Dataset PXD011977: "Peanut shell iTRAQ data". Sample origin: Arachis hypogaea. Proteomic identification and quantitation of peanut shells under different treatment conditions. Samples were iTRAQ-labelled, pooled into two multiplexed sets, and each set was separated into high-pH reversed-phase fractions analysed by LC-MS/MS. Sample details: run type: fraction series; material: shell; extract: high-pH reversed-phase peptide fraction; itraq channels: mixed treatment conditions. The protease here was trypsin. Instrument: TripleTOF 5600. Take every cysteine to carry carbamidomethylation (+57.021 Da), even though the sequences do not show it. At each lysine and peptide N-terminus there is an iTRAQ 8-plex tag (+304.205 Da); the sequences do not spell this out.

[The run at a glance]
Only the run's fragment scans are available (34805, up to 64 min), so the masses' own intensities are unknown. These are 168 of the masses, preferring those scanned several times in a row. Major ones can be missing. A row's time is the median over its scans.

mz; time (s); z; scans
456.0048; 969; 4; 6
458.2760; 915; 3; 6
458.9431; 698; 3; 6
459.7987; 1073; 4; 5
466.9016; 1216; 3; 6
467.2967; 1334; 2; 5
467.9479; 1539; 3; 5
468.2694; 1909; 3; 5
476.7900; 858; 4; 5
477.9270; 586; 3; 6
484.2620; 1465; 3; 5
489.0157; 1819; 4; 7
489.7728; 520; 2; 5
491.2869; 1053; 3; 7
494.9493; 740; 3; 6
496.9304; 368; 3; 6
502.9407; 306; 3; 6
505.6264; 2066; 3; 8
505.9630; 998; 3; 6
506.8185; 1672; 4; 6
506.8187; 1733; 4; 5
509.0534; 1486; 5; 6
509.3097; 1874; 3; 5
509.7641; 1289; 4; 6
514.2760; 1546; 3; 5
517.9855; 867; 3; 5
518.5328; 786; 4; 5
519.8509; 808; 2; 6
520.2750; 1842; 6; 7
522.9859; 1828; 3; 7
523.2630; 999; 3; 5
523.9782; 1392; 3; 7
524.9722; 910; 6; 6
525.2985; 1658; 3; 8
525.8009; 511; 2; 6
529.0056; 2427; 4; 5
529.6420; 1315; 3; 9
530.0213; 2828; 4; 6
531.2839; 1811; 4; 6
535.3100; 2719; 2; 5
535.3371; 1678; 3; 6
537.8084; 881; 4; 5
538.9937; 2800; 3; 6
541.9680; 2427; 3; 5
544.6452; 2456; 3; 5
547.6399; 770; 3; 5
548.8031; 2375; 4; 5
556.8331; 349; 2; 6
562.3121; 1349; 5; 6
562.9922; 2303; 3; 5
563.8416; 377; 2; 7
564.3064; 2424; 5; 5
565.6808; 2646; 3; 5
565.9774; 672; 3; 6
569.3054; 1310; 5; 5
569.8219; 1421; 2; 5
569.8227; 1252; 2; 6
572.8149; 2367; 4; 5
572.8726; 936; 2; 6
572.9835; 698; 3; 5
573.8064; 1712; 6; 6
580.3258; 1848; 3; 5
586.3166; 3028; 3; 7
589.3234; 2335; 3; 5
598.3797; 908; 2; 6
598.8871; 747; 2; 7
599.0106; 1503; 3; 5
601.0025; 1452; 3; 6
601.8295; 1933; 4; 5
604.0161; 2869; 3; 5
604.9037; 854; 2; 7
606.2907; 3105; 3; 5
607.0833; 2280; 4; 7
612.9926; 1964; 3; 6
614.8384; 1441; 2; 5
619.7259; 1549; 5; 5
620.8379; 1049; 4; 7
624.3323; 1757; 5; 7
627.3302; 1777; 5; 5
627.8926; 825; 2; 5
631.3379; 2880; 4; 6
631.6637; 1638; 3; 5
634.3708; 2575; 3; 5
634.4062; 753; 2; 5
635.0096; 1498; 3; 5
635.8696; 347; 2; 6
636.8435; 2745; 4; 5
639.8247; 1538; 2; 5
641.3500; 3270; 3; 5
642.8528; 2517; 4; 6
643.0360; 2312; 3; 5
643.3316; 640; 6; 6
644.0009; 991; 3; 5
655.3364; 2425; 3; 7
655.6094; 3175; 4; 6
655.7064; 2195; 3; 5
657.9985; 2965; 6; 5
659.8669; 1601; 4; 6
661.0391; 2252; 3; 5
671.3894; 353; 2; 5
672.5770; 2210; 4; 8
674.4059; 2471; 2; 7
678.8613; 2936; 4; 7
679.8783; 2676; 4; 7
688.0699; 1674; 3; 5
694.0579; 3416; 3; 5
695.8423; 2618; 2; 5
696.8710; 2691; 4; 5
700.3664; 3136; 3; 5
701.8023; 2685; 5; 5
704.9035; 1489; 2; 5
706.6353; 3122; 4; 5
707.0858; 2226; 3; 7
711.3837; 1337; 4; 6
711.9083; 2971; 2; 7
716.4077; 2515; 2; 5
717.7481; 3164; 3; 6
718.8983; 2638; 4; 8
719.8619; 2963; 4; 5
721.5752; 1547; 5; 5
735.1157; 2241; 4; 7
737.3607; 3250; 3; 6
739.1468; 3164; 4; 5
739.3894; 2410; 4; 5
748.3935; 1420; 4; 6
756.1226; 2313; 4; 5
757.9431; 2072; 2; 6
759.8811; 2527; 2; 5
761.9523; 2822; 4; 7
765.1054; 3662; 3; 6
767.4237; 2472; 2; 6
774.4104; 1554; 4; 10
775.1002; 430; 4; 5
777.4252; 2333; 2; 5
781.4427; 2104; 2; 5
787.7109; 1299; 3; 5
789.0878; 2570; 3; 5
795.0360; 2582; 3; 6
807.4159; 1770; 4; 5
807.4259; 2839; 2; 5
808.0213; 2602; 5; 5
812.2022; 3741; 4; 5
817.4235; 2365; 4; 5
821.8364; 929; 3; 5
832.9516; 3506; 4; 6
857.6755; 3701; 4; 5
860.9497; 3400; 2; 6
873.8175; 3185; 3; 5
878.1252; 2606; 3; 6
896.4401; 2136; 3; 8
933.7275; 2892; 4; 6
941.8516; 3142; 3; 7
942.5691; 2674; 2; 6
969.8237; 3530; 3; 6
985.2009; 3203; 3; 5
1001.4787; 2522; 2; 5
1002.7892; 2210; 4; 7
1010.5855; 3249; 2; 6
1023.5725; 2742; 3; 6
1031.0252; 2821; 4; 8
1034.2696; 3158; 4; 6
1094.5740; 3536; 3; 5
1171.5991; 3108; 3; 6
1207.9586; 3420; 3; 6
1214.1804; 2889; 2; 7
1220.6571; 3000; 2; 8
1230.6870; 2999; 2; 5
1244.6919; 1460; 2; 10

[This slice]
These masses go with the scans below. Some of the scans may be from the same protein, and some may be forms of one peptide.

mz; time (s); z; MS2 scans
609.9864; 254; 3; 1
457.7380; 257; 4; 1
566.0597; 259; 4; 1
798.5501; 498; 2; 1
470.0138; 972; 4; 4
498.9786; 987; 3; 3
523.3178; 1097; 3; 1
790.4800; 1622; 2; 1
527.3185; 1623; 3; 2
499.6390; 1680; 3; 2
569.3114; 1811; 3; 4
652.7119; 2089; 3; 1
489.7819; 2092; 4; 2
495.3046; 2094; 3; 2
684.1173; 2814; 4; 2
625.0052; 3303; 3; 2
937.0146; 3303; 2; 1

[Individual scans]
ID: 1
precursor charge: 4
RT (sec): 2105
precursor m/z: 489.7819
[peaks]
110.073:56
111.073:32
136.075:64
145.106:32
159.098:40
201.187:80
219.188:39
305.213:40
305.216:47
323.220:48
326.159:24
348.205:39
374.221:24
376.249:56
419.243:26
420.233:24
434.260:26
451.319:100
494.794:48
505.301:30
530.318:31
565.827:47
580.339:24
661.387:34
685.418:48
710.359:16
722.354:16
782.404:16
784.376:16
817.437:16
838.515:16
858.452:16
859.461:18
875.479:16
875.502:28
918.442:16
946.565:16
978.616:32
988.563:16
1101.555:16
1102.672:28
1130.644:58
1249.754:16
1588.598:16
Candidate: DRLEGLAAFVEK
Confidence: 0.98
Fragment annotation:
305.213 whole tag
420.233 b1
451.319 y1
494.794 b6^2+
530.318 b7^2+
565.827 b8^2+
858.452 b5-NH3
875.479 b5
988.563 b6
1130.644 b8

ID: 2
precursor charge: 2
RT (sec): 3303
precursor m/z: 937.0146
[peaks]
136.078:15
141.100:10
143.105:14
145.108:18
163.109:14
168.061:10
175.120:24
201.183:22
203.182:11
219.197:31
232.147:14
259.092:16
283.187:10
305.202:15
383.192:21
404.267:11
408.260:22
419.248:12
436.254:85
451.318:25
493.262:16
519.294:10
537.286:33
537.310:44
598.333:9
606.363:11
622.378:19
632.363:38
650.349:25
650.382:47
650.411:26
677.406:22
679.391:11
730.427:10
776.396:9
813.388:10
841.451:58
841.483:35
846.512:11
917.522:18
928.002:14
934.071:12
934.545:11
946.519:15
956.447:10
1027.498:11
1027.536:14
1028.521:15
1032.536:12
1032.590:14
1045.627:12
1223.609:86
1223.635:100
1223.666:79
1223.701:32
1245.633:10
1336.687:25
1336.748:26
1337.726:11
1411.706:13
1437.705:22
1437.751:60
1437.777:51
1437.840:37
Candidate: MTLPVADYFSLVGR
Confidence: 0.90
Fragment annotation:
136.078 immonium Y
175.120 y1
383.192 internal-PVAD
408.260 a1
436.254 b1
519.294 b2-H2O
537.310 b2
622.378 a3
632.363 b3-H2O
650.382 b3
841.451 y7
846.512 b5
928.002 parent-H2O^2+
1027.536 y9
1032.590 b7
1223.635 y11
1336.748 y12
1411.706 b10-H2O
1437.777 y13

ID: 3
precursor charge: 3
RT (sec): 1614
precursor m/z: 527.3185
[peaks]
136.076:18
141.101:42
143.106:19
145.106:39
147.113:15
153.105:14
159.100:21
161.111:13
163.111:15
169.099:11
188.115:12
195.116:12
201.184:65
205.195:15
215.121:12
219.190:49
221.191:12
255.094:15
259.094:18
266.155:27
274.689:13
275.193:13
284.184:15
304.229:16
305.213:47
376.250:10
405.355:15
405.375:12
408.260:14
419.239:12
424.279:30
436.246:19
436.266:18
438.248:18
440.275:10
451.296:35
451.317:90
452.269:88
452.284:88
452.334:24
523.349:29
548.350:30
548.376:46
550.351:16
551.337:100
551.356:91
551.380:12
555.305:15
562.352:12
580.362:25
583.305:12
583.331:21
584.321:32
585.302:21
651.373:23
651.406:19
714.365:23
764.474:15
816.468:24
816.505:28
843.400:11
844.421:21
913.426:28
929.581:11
Candidate: FVPPAIAEK
Confidence: 0.90
Fragment annotation:
305.213 whole tag
424.279 a1
451.317 y1
452.284 b1
523.349 a2
551.356 b2
562.352 y2-H2O
580.362 y2
651.406 y3
764.474 y4
816.505 b5
929.581 b6

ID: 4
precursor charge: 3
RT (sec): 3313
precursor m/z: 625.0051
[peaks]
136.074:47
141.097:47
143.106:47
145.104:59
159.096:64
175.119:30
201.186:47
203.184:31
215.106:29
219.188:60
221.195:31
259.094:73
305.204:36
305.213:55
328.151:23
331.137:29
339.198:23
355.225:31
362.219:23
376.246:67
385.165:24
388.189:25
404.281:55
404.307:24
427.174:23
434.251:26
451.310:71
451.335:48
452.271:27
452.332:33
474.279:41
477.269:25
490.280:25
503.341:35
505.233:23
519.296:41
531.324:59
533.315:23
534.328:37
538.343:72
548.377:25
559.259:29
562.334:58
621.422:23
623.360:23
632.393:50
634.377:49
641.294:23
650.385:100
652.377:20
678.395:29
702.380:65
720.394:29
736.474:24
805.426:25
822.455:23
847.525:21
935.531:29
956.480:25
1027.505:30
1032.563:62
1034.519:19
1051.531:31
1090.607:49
Candidate: MTLPVADYFSLVGR
Confidence: 0.99
Fragment annotation:
136.074 immonium Y
175.119 y1
305.213 whole tag
519.296 b2-H2O
531.324 y5
650.385 b3
678.395 y6
956.480 y8
1027.505 y9
1032.563 b7

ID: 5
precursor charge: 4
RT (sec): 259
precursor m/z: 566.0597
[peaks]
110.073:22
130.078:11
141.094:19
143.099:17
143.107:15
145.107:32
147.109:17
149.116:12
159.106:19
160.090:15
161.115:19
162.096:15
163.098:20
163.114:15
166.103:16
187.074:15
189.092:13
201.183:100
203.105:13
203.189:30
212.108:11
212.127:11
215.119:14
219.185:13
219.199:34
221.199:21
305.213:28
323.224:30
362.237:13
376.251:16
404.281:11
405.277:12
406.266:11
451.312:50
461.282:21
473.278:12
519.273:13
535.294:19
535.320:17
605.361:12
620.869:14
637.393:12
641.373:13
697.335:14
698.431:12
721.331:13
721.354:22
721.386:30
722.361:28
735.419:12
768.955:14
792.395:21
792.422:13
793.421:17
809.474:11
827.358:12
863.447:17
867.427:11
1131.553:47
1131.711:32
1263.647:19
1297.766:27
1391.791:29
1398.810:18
Candidate: TEADAATGGN(deam)ANKK
Confidence: 0.75
Other candidates: TEADAATGGNAN(deam)KK - 0.20
Fragment annotation, assuming the first:
406.266 b1
451.312 y1
535.294 b2
620.869 y6^2+
721.354 b4
735.419 y9^2+
792.395 b5
863.447 b6
1297.766 y7
1398.810 y8

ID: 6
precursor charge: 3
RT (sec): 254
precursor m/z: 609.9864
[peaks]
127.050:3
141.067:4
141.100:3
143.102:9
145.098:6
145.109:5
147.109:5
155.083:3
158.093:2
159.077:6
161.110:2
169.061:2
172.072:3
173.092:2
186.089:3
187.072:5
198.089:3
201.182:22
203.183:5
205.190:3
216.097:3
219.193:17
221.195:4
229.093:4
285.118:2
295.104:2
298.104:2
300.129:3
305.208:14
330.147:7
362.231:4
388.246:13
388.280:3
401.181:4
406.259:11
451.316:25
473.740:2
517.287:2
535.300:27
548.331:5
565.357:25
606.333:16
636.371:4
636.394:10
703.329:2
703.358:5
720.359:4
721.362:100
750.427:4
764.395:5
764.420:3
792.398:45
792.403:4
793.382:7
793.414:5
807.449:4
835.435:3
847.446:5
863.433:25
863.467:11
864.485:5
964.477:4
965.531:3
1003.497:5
Candidate: TEADAATGGNANK
Confidence: 0.99
Fragment annotation:
141.067 internal-TG-H2O
159.077 internal-TG
172.072 internal-GN
173.092 internal-AT
187.072 internal-AD
216.097 internal-TGG
229.093 internal-GGN
300.129 internal-NAN
305.208 whole tag
406.259 b1
451.316 y1
517.287 b2-H2O
535.300 b2
548.331 y2-NH3
565.357 y2
606.333 b3
636.394 y3
703.329 y12-NH3^2+
703.358 b4-H2O
721.362 b4
750.427 y4
792.403 b5
807.449 y5
835.435 a6
847.446 y6-NH3
863.433 b6
864.485 y6
964.477 b7
965.531 y7
1003.497 b8-H2O

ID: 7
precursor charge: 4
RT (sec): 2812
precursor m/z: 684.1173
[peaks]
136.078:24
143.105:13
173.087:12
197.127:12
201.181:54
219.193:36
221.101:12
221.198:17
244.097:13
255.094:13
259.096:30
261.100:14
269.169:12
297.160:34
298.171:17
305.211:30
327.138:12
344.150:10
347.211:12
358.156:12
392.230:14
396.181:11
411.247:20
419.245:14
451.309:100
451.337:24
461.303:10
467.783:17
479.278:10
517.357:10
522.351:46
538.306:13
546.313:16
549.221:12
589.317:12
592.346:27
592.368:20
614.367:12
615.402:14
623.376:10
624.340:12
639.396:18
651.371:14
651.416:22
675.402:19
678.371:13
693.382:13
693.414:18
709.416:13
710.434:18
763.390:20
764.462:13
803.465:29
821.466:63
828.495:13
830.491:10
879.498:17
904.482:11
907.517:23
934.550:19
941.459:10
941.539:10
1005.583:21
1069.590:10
Candidate: SSLTQLASEISSSSTADIEAK
Confidence: 0.90
Fragment annotation:
305.211 whole tag
451.309 y1
479.278 b2
522.351 y2
592.368 b3
675.402 b4-H2O
693.414 b4
803.465 b5-H2O
821.466 b5
879.498 y5
934.550 b6
1005.583 b7

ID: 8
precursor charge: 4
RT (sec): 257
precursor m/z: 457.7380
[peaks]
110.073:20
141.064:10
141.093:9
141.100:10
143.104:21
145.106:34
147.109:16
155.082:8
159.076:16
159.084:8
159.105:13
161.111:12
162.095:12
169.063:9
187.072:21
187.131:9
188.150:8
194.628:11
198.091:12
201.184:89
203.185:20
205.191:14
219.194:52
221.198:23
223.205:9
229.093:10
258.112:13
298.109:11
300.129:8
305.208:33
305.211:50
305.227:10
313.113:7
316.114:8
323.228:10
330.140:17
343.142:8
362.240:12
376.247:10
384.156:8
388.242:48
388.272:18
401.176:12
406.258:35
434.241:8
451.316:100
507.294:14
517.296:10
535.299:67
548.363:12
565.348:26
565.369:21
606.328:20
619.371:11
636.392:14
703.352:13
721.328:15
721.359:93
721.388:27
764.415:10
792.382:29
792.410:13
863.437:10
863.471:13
Same neutral mass as scan 6, in a different charge state and at about the same time. Recurring here: that scan's b2, b3, b4, b5, b6, y1, y2 and y3.
Candidate: TEADAATGGNANK
Confidence: 0.99
Fragment annotation:
229.093 internal-GGN
300.129 internal-NAN
305.211 whole tag
316.114 internal-EAD
330.140 internal-TGGN
406.258 b1
451.316 y1
517.296 b2-H2O
535.299 b2
565.369 y2
606.328 b3
619.371 y3-NH3
636.392 y3
703.352 b4-H2O
721.359 b4
792.410 b5
863.437 b6

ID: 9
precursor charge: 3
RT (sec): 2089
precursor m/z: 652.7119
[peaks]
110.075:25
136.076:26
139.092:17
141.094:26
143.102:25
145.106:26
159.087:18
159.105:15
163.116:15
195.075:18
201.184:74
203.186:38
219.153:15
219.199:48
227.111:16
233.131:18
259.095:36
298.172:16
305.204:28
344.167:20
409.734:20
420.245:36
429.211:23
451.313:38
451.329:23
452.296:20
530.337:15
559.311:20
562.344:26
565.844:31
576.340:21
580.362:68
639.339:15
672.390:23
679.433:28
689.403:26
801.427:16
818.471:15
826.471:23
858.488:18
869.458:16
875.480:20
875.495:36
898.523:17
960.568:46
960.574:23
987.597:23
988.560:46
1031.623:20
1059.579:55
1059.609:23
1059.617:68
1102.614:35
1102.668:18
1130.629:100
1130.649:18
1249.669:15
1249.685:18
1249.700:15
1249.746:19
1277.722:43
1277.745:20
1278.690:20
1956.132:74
The same neutral mass as scan 1, in a different charge state and at about the same time. The peaks in common include that scan's b5, b6, b8 and y1.
Candidate: DRLEGLAAFVEK
Confidence: 0.99
Fragment annotation:
409.734 b4^2+
420.245 b1
451.313 y1
559.311 b2-NH3
562.344 y2-H2O
576.340 b2
580.362 y2
672.390 b3-NH3
679.433 y3
801.427 b4-NH3
818.471 b4
875.495 b5
960.574 a6
988.560 b6
1031.623 a7
1059.609 b7
1130.649 b8
1249.700 y9-H2O
1277.722 b9
1956.132 parent

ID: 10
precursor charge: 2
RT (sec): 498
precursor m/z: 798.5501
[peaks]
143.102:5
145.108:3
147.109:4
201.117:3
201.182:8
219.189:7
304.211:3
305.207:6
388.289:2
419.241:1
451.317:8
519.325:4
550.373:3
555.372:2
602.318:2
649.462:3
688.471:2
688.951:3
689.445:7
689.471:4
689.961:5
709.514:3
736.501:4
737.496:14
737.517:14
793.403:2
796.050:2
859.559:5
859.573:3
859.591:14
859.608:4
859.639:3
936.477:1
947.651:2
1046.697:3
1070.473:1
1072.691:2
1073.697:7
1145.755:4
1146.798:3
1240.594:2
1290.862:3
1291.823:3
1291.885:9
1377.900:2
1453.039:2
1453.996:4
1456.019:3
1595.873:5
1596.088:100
Candidate: no reliable match

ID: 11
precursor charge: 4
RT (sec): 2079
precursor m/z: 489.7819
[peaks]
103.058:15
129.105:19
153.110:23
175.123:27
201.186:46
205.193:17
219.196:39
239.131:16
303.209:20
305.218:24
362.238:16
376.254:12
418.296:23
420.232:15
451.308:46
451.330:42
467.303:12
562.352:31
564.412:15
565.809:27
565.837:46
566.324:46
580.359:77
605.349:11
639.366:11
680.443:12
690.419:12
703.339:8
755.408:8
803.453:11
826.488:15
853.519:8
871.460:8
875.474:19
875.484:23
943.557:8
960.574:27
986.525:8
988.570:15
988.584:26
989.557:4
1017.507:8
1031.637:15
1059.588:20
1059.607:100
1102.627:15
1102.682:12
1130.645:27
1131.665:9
Same precursor as scan 1 and at about the same time. Recurring here: scan 1's b1, b5, b6, b8 and b8^2+.
Candidate: DRLEGLAAFVEK
Confidence: 0.99
Fragment annotation:
420.232 b1
562.352 y2-H2O
565.837 b8^2+
580.359 y2
639.366 b9^2+
826.488 y4
875.484 b5
960.574 a6
988.570 b6
1059.607 b7
1130.645 b8

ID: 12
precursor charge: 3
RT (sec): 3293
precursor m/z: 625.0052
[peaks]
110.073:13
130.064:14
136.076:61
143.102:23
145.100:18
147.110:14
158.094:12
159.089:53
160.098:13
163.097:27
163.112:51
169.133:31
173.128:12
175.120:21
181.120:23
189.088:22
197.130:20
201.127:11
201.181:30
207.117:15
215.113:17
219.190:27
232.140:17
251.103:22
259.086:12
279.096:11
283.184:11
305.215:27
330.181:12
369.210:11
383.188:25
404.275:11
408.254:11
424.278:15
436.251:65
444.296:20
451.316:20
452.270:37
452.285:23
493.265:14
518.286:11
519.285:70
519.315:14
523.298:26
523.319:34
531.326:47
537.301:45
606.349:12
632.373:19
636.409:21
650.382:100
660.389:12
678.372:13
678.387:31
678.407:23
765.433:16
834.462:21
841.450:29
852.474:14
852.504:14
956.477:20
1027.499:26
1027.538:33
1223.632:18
Same precursor as scan 4 and at about the same time. Recurring here: that scan's b3, y1, y5, y6 and y8.
Candidate: MTLPVADYFSLVGR
Confidence: 0.99
Fragment annotation:
136.076 immonium Y
158.094 y1-NH3
169.133 internal-PV-CO
175.120 y1
197.130 internal-PV
215.113 y2-NH3
232.140 y2
251.103 internal-DY-CO
279.096 internal-DY
408.254 a1
436.251 b1
444.296 y4
519.285 b2-H2O
531.326 y5
537.301 b2
632.373 b3-H2O
650.382 b3
660.389 y6-H2O
678.387 y6
841.450 y7
956.477 y8
1027.538 y9
1223.632 y11

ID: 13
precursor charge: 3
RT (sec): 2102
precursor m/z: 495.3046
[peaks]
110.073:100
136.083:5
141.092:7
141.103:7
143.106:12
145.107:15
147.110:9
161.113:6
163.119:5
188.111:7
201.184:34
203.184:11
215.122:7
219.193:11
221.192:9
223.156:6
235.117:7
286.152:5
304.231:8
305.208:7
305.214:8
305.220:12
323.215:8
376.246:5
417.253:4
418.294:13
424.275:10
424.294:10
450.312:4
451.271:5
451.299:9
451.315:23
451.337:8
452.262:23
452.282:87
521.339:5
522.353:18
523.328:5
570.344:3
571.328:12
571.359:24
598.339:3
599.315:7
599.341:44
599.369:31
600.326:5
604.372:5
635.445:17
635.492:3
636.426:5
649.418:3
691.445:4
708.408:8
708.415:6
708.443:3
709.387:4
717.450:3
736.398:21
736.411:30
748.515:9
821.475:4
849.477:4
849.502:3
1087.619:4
Candidate: FFHILAK
Confidence: 0.85
Fragment annotation:
110.073 immonium H
305.214 whole tag
424.294 a1
451.315 y1
452.282 b1
522.353 y2
571.359 a2
599.341 b2
635.445 y3
708.415 a3
736.411 b3
748.515 y4
849.502 b4

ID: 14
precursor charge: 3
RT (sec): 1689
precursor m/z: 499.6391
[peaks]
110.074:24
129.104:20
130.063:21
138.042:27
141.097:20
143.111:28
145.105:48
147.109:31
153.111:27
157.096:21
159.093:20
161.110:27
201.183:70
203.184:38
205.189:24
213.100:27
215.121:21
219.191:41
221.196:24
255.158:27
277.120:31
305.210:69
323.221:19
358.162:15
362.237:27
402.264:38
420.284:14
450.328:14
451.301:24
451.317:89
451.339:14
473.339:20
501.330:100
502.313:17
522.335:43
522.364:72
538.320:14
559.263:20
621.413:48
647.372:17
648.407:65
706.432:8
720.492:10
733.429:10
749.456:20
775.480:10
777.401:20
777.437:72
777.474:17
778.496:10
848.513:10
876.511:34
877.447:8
Candidate: PVFEVVAK
Confidence: 0.99
Fragment annotation:
305.210 whole tag
402.264 b1
451.317 y1
473.339 a2
501.330 b2
522.364 y2
621.413 y3
648.407 b3
720.492 y4
777.437 b4
848.513 a5
876.511 b5

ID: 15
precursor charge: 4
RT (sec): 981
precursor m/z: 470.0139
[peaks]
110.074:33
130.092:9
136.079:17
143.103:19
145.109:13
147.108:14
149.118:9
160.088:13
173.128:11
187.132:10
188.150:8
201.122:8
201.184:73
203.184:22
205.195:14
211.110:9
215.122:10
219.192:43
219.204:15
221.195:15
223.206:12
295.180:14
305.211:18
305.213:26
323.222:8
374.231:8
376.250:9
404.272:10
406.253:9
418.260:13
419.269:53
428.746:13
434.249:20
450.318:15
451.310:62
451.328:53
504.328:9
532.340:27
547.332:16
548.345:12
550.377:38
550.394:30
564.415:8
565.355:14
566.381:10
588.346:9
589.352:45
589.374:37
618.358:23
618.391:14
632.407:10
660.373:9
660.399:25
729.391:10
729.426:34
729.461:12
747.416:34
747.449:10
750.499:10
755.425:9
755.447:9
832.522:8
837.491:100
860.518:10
Candidate: EIAHTISNAANK
Confidence: 0.90
Fragment annotation:
305.211 whole tag
406.253 a1
434.249 b1
451.310 y1
547.332 b2
565.355 y2
755.425 b4

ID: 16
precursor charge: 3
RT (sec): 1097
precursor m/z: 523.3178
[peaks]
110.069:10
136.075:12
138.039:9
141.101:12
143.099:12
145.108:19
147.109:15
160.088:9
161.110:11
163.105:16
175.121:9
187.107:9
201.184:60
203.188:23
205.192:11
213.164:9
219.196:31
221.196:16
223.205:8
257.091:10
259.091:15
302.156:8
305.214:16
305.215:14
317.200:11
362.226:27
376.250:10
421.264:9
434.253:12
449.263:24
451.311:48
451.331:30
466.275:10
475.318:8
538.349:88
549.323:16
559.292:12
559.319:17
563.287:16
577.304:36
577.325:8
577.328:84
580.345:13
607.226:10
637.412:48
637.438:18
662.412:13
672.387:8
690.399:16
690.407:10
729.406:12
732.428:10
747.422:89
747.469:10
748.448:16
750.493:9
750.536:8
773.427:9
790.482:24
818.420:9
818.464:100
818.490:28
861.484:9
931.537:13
Candidate: GSQLGAIVSK
Confidence: 0.99
Fragment annotation:
362.226 b1
421.264 a2
449.263 b2
451.311 y1
538.349 y2
549.323 a3
559.319 b3-H2O
577.325 b3
637.412 y3
662.412 a4
672.387 b4-H2O
690.407 b4
729.406 b5-H2O
747.422 b5
750.493 y4
818.464 b6
931.537 b7

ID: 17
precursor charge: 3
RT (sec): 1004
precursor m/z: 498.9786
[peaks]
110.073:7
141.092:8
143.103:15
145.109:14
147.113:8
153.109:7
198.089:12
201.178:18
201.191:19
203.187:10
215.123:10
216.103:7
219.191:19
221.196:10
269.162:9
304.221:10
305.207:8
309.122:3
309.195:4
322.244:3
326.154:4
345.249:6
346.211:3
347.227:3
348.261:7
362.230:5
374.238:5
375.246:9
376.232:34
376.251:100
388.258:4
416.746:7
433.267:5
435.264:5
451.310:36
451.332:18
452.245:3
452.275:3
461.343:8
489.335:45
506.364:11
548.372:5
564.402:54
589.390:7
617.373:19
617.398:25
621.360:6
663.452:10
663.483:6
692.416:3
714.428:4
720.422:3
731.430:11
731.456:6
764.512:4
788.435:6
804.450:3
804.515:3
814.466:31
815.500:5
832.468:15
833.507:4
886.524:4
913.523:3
Candidate: ALQNTVLK
Confidence: 0.99
Fragment annotation:
348.261 a1
376.251 b1
451.310 y1
461.343 a2
489.335 b2
564.402 y2
589.390 a3
617.398 b3
663.483 y3
731.430 b4
764.512 y4
814.466 b5-H2O
832.468 b5
913.523 b6-H2O

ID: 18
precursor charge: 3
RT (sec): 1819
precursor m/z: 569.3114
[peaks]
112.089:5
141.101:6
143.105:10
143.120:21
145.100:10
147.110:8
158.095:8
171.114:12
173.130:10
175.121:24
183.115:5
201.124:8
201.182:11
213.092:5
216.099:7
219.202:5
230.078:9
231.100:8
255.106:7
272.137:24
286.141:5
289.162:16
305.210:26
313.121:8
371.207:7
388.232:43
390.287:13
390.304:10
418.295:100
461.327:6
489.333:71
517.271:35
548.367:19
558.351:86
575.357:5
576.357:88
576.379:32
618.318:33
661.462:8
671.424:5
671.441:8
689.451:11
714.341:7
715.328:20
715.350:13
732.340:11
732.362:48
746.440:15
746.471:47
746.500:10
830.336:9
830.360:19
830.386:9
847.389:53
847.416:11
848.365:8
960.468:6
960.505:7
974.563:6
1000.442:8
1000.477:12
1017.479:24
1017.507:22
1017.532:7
Candidate: LASIGLDNTEVNR
Confidence: 0.99
Fragment annotation:
158.095 y1-NH3
171.114 internal-IG
173.130 internal-SI-CO
175.121 y1
201.124 internal-SI
216.099 internal-NT
230.078 internal-DN
272.137 y2-NH3
286.141 internal-GLD
289.162 y2
305.210 whole tag
371.207 y3-NH3
388.232 y3
390.304 a1
418.295 b1
489.333 b2
517.271 y4
548.367 a3
558.351 b3-H2O
576.357 b3
618.318 y5
671.441 b4-H2O
689.451 b4
715.328 y6-NH3
732.362 y6
746.471 b5
830.360 y7-NH3
847.389 y7
960.468 y8
1000.477 y9-NH3
1017.507 y9

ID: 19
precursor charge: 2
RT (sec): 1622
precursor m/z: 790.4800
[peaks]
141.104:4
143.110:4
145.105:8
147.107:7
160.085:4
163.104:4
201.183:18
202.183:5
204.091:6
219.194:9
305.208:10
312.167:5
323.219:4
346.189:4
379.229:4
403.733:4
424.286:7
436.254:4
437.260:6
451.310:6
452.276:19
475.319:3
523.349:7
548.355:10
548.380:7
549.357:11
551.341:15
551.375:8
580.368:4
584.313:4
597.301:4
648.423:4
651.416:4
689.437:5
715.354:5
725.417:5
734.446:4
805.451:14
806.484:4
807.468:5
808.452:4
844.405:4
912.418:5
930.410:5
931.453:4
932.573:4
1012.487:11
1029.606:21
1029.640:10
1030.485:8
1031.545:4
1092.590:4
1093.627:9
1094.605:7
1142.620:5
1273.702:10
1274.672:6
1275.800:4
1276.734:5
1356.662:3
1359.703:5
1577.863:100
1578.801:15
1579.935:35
Same neutral mass as scan 3, at another charge and at about the same time. Recurring here: that scan's b1, y1 and y2.
Candidate: FVPPAIAEK
Confidence: 0.55
Fragment annotation:
424.286 a1
451.310 y1
452.276 b1
523.349 a2
551.341 b2
580.368 y2
932.573 y6
1029.640 y7

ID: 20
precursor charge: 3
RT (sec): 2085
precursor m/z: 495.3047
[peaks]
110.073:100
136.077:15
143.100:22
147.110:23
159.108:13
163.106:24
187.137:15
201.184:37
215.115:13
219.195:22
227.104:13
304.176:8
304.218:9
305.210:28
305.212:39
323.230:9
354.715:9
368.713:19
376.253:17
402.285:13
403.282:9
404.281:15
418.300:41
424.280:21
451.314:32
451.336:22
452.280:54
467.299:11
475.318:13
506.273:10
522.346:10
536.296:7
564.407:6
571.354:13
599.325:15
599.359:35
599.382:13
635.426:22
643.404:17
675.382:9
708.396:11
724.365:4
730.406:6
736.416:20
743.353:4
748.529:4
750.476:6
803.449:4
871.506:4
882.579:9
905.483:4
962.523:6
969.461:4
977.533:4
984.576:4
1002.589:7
Candidate: FFHILAK
Confidence: 0.35
Fragment annotation:
110.073 immonium H
305.212 whole tag
368.713 b3^2+
424.280 a1
451.314 y1
452.280 b1
522.346 y2
571.354 a2
599.359 b2
736.416 b3
748.529 y4

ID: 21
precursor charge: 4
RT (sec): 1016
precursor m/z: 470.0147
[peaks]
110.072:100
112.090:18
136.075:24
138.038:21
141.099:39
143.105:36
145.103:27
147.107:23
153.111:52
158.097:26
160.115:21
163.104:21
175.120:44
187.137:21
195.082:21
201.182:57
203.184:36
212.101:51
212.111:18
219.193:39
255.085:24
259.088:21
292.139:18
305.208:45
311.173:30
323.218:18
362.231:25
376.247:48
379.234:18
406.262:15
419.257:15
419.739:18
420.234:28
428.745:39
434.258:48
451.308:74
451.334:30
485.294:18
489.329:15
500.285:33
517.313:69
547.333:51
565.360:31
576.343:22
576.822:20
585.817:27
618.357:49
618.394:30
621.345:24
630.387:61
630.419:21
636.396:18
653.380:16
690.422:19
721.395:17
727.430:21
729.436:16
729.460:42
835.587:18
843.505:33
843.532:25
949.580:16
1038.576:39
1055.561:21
Same precursor as scan 15. The peaks in common include that scan's b1, b2 and y2.
Candidate: EIAHTISNAANK
Confidence: 0.98
Fragment annotation:
110.072 immonium H
406.262 a1
419.739 b5-H2O^2+
428.745 b5^2+
434.258 b1
485.294 b6^2+
547.333 b2
565.360 y2
576.822 b8-H2O^2+
585.817 b8^2+
621.345 b9^2+
636.396 y3
690.422 y4-NH3
1038.576 b7-H2O

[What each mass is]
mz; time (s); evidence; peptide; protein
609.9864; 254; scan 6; TEADAATGGNANK; Uncharacterized protein (A0A444Z0X7)
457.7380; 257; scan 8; TEADAATGGNANK; Uncharacterized protein (A0A444Z0X7)
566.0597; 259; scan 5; TEADAATGGN(deam)ANKK (site uncertain); Uncharacterized protein (A0A444Z0X7)
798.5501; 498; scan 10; not assigned; -
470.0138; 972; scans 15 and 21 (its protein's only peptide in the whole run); EIAHTISNAANK; Prohibitin (A0A445A755) (rests on one peptide)
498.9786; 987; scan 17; ALQNTVLK; Fructose-bisphosphate aldolase (A0A444XV97)
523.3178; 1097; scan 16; GSQLGAIVSK; NAD(P)H-hydrate epimerase (A0A445BTK6)
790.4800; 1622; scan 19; FVPPAIAEK (uncertain); NAD(P)H-hydrate epimerase (A0A445BTK6), if the peptide is right
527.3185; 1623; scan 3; FVPPAIAEK; NAD(P)H-hydrate epimerase (A0A445BTK6)
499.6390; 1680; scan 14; PVFEVVAK; Peptidase A1 domain-containing protein (A0A445CRD5)
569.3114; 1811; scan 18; LASIGLDNTEVNR; Fructose-bisphosphate aldolase (A0A444XV97)
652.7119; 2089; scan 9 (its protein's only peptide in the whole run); DRLEGLAAFVEK; Methylglutaconyl-CoA hydratase (A0A444WUL5) (rests on one peptide)
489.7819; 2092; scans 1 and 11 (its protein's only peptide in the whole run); DRLEGLAAFVEK; Methylglutaconyl-CoA hydratase (A0A444WUL5) (rests on one peptide)
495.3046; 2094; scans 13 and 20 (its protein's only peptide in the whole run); FFHILAK; Bet v I/Major latex protein domain-containing protein (A0A444YDU9) (rests on one peptide)
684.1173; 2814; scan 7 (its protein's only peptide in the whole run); SSLTQLASEISSSSTADIEAK; Protein DETOXIFICATION (A0A444XV78) (rests on one peptide)
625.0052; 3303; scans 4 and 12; MTLPVADYFSLVGR; Peptidase A1 domain-containing protein (A0A445CRD5)
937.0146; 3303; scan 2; MTLPVADYFSLVGR; Peptidase A1 domain-containing protein (A0A445CRD5)

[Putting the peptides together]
- Scans 2, 4, 12 and 14: 2 peptides of Peptidase A1 domain-containing protein (Ahy_A06g028668, A0A445CRD5). These scans cover residues 347-354 and 402-415 of its 472 residues.
- Scans 3 and 16: 2 peptides of NAD(P)H-hydrate epimerase (Ahy_A08g038486, A0A445BTK6). These scans cover residues 298-306 and 440-449 of its 529 residues. Scan 19 may belong here too.
- Scans 5, 6 and 8: 2 peptides of Uncharacterized protein (Ahy_B05g075272, A0A444Z0X7). These scans cover residues 277-290 of its 775 residues.
- Scans 17 and 18: 2 peptides of Fructose-bisphosphate aldolase (Ahy_B09g099913, A0A444XV97). These scans cover residues 79-91 and 336-343 of its 394 residues.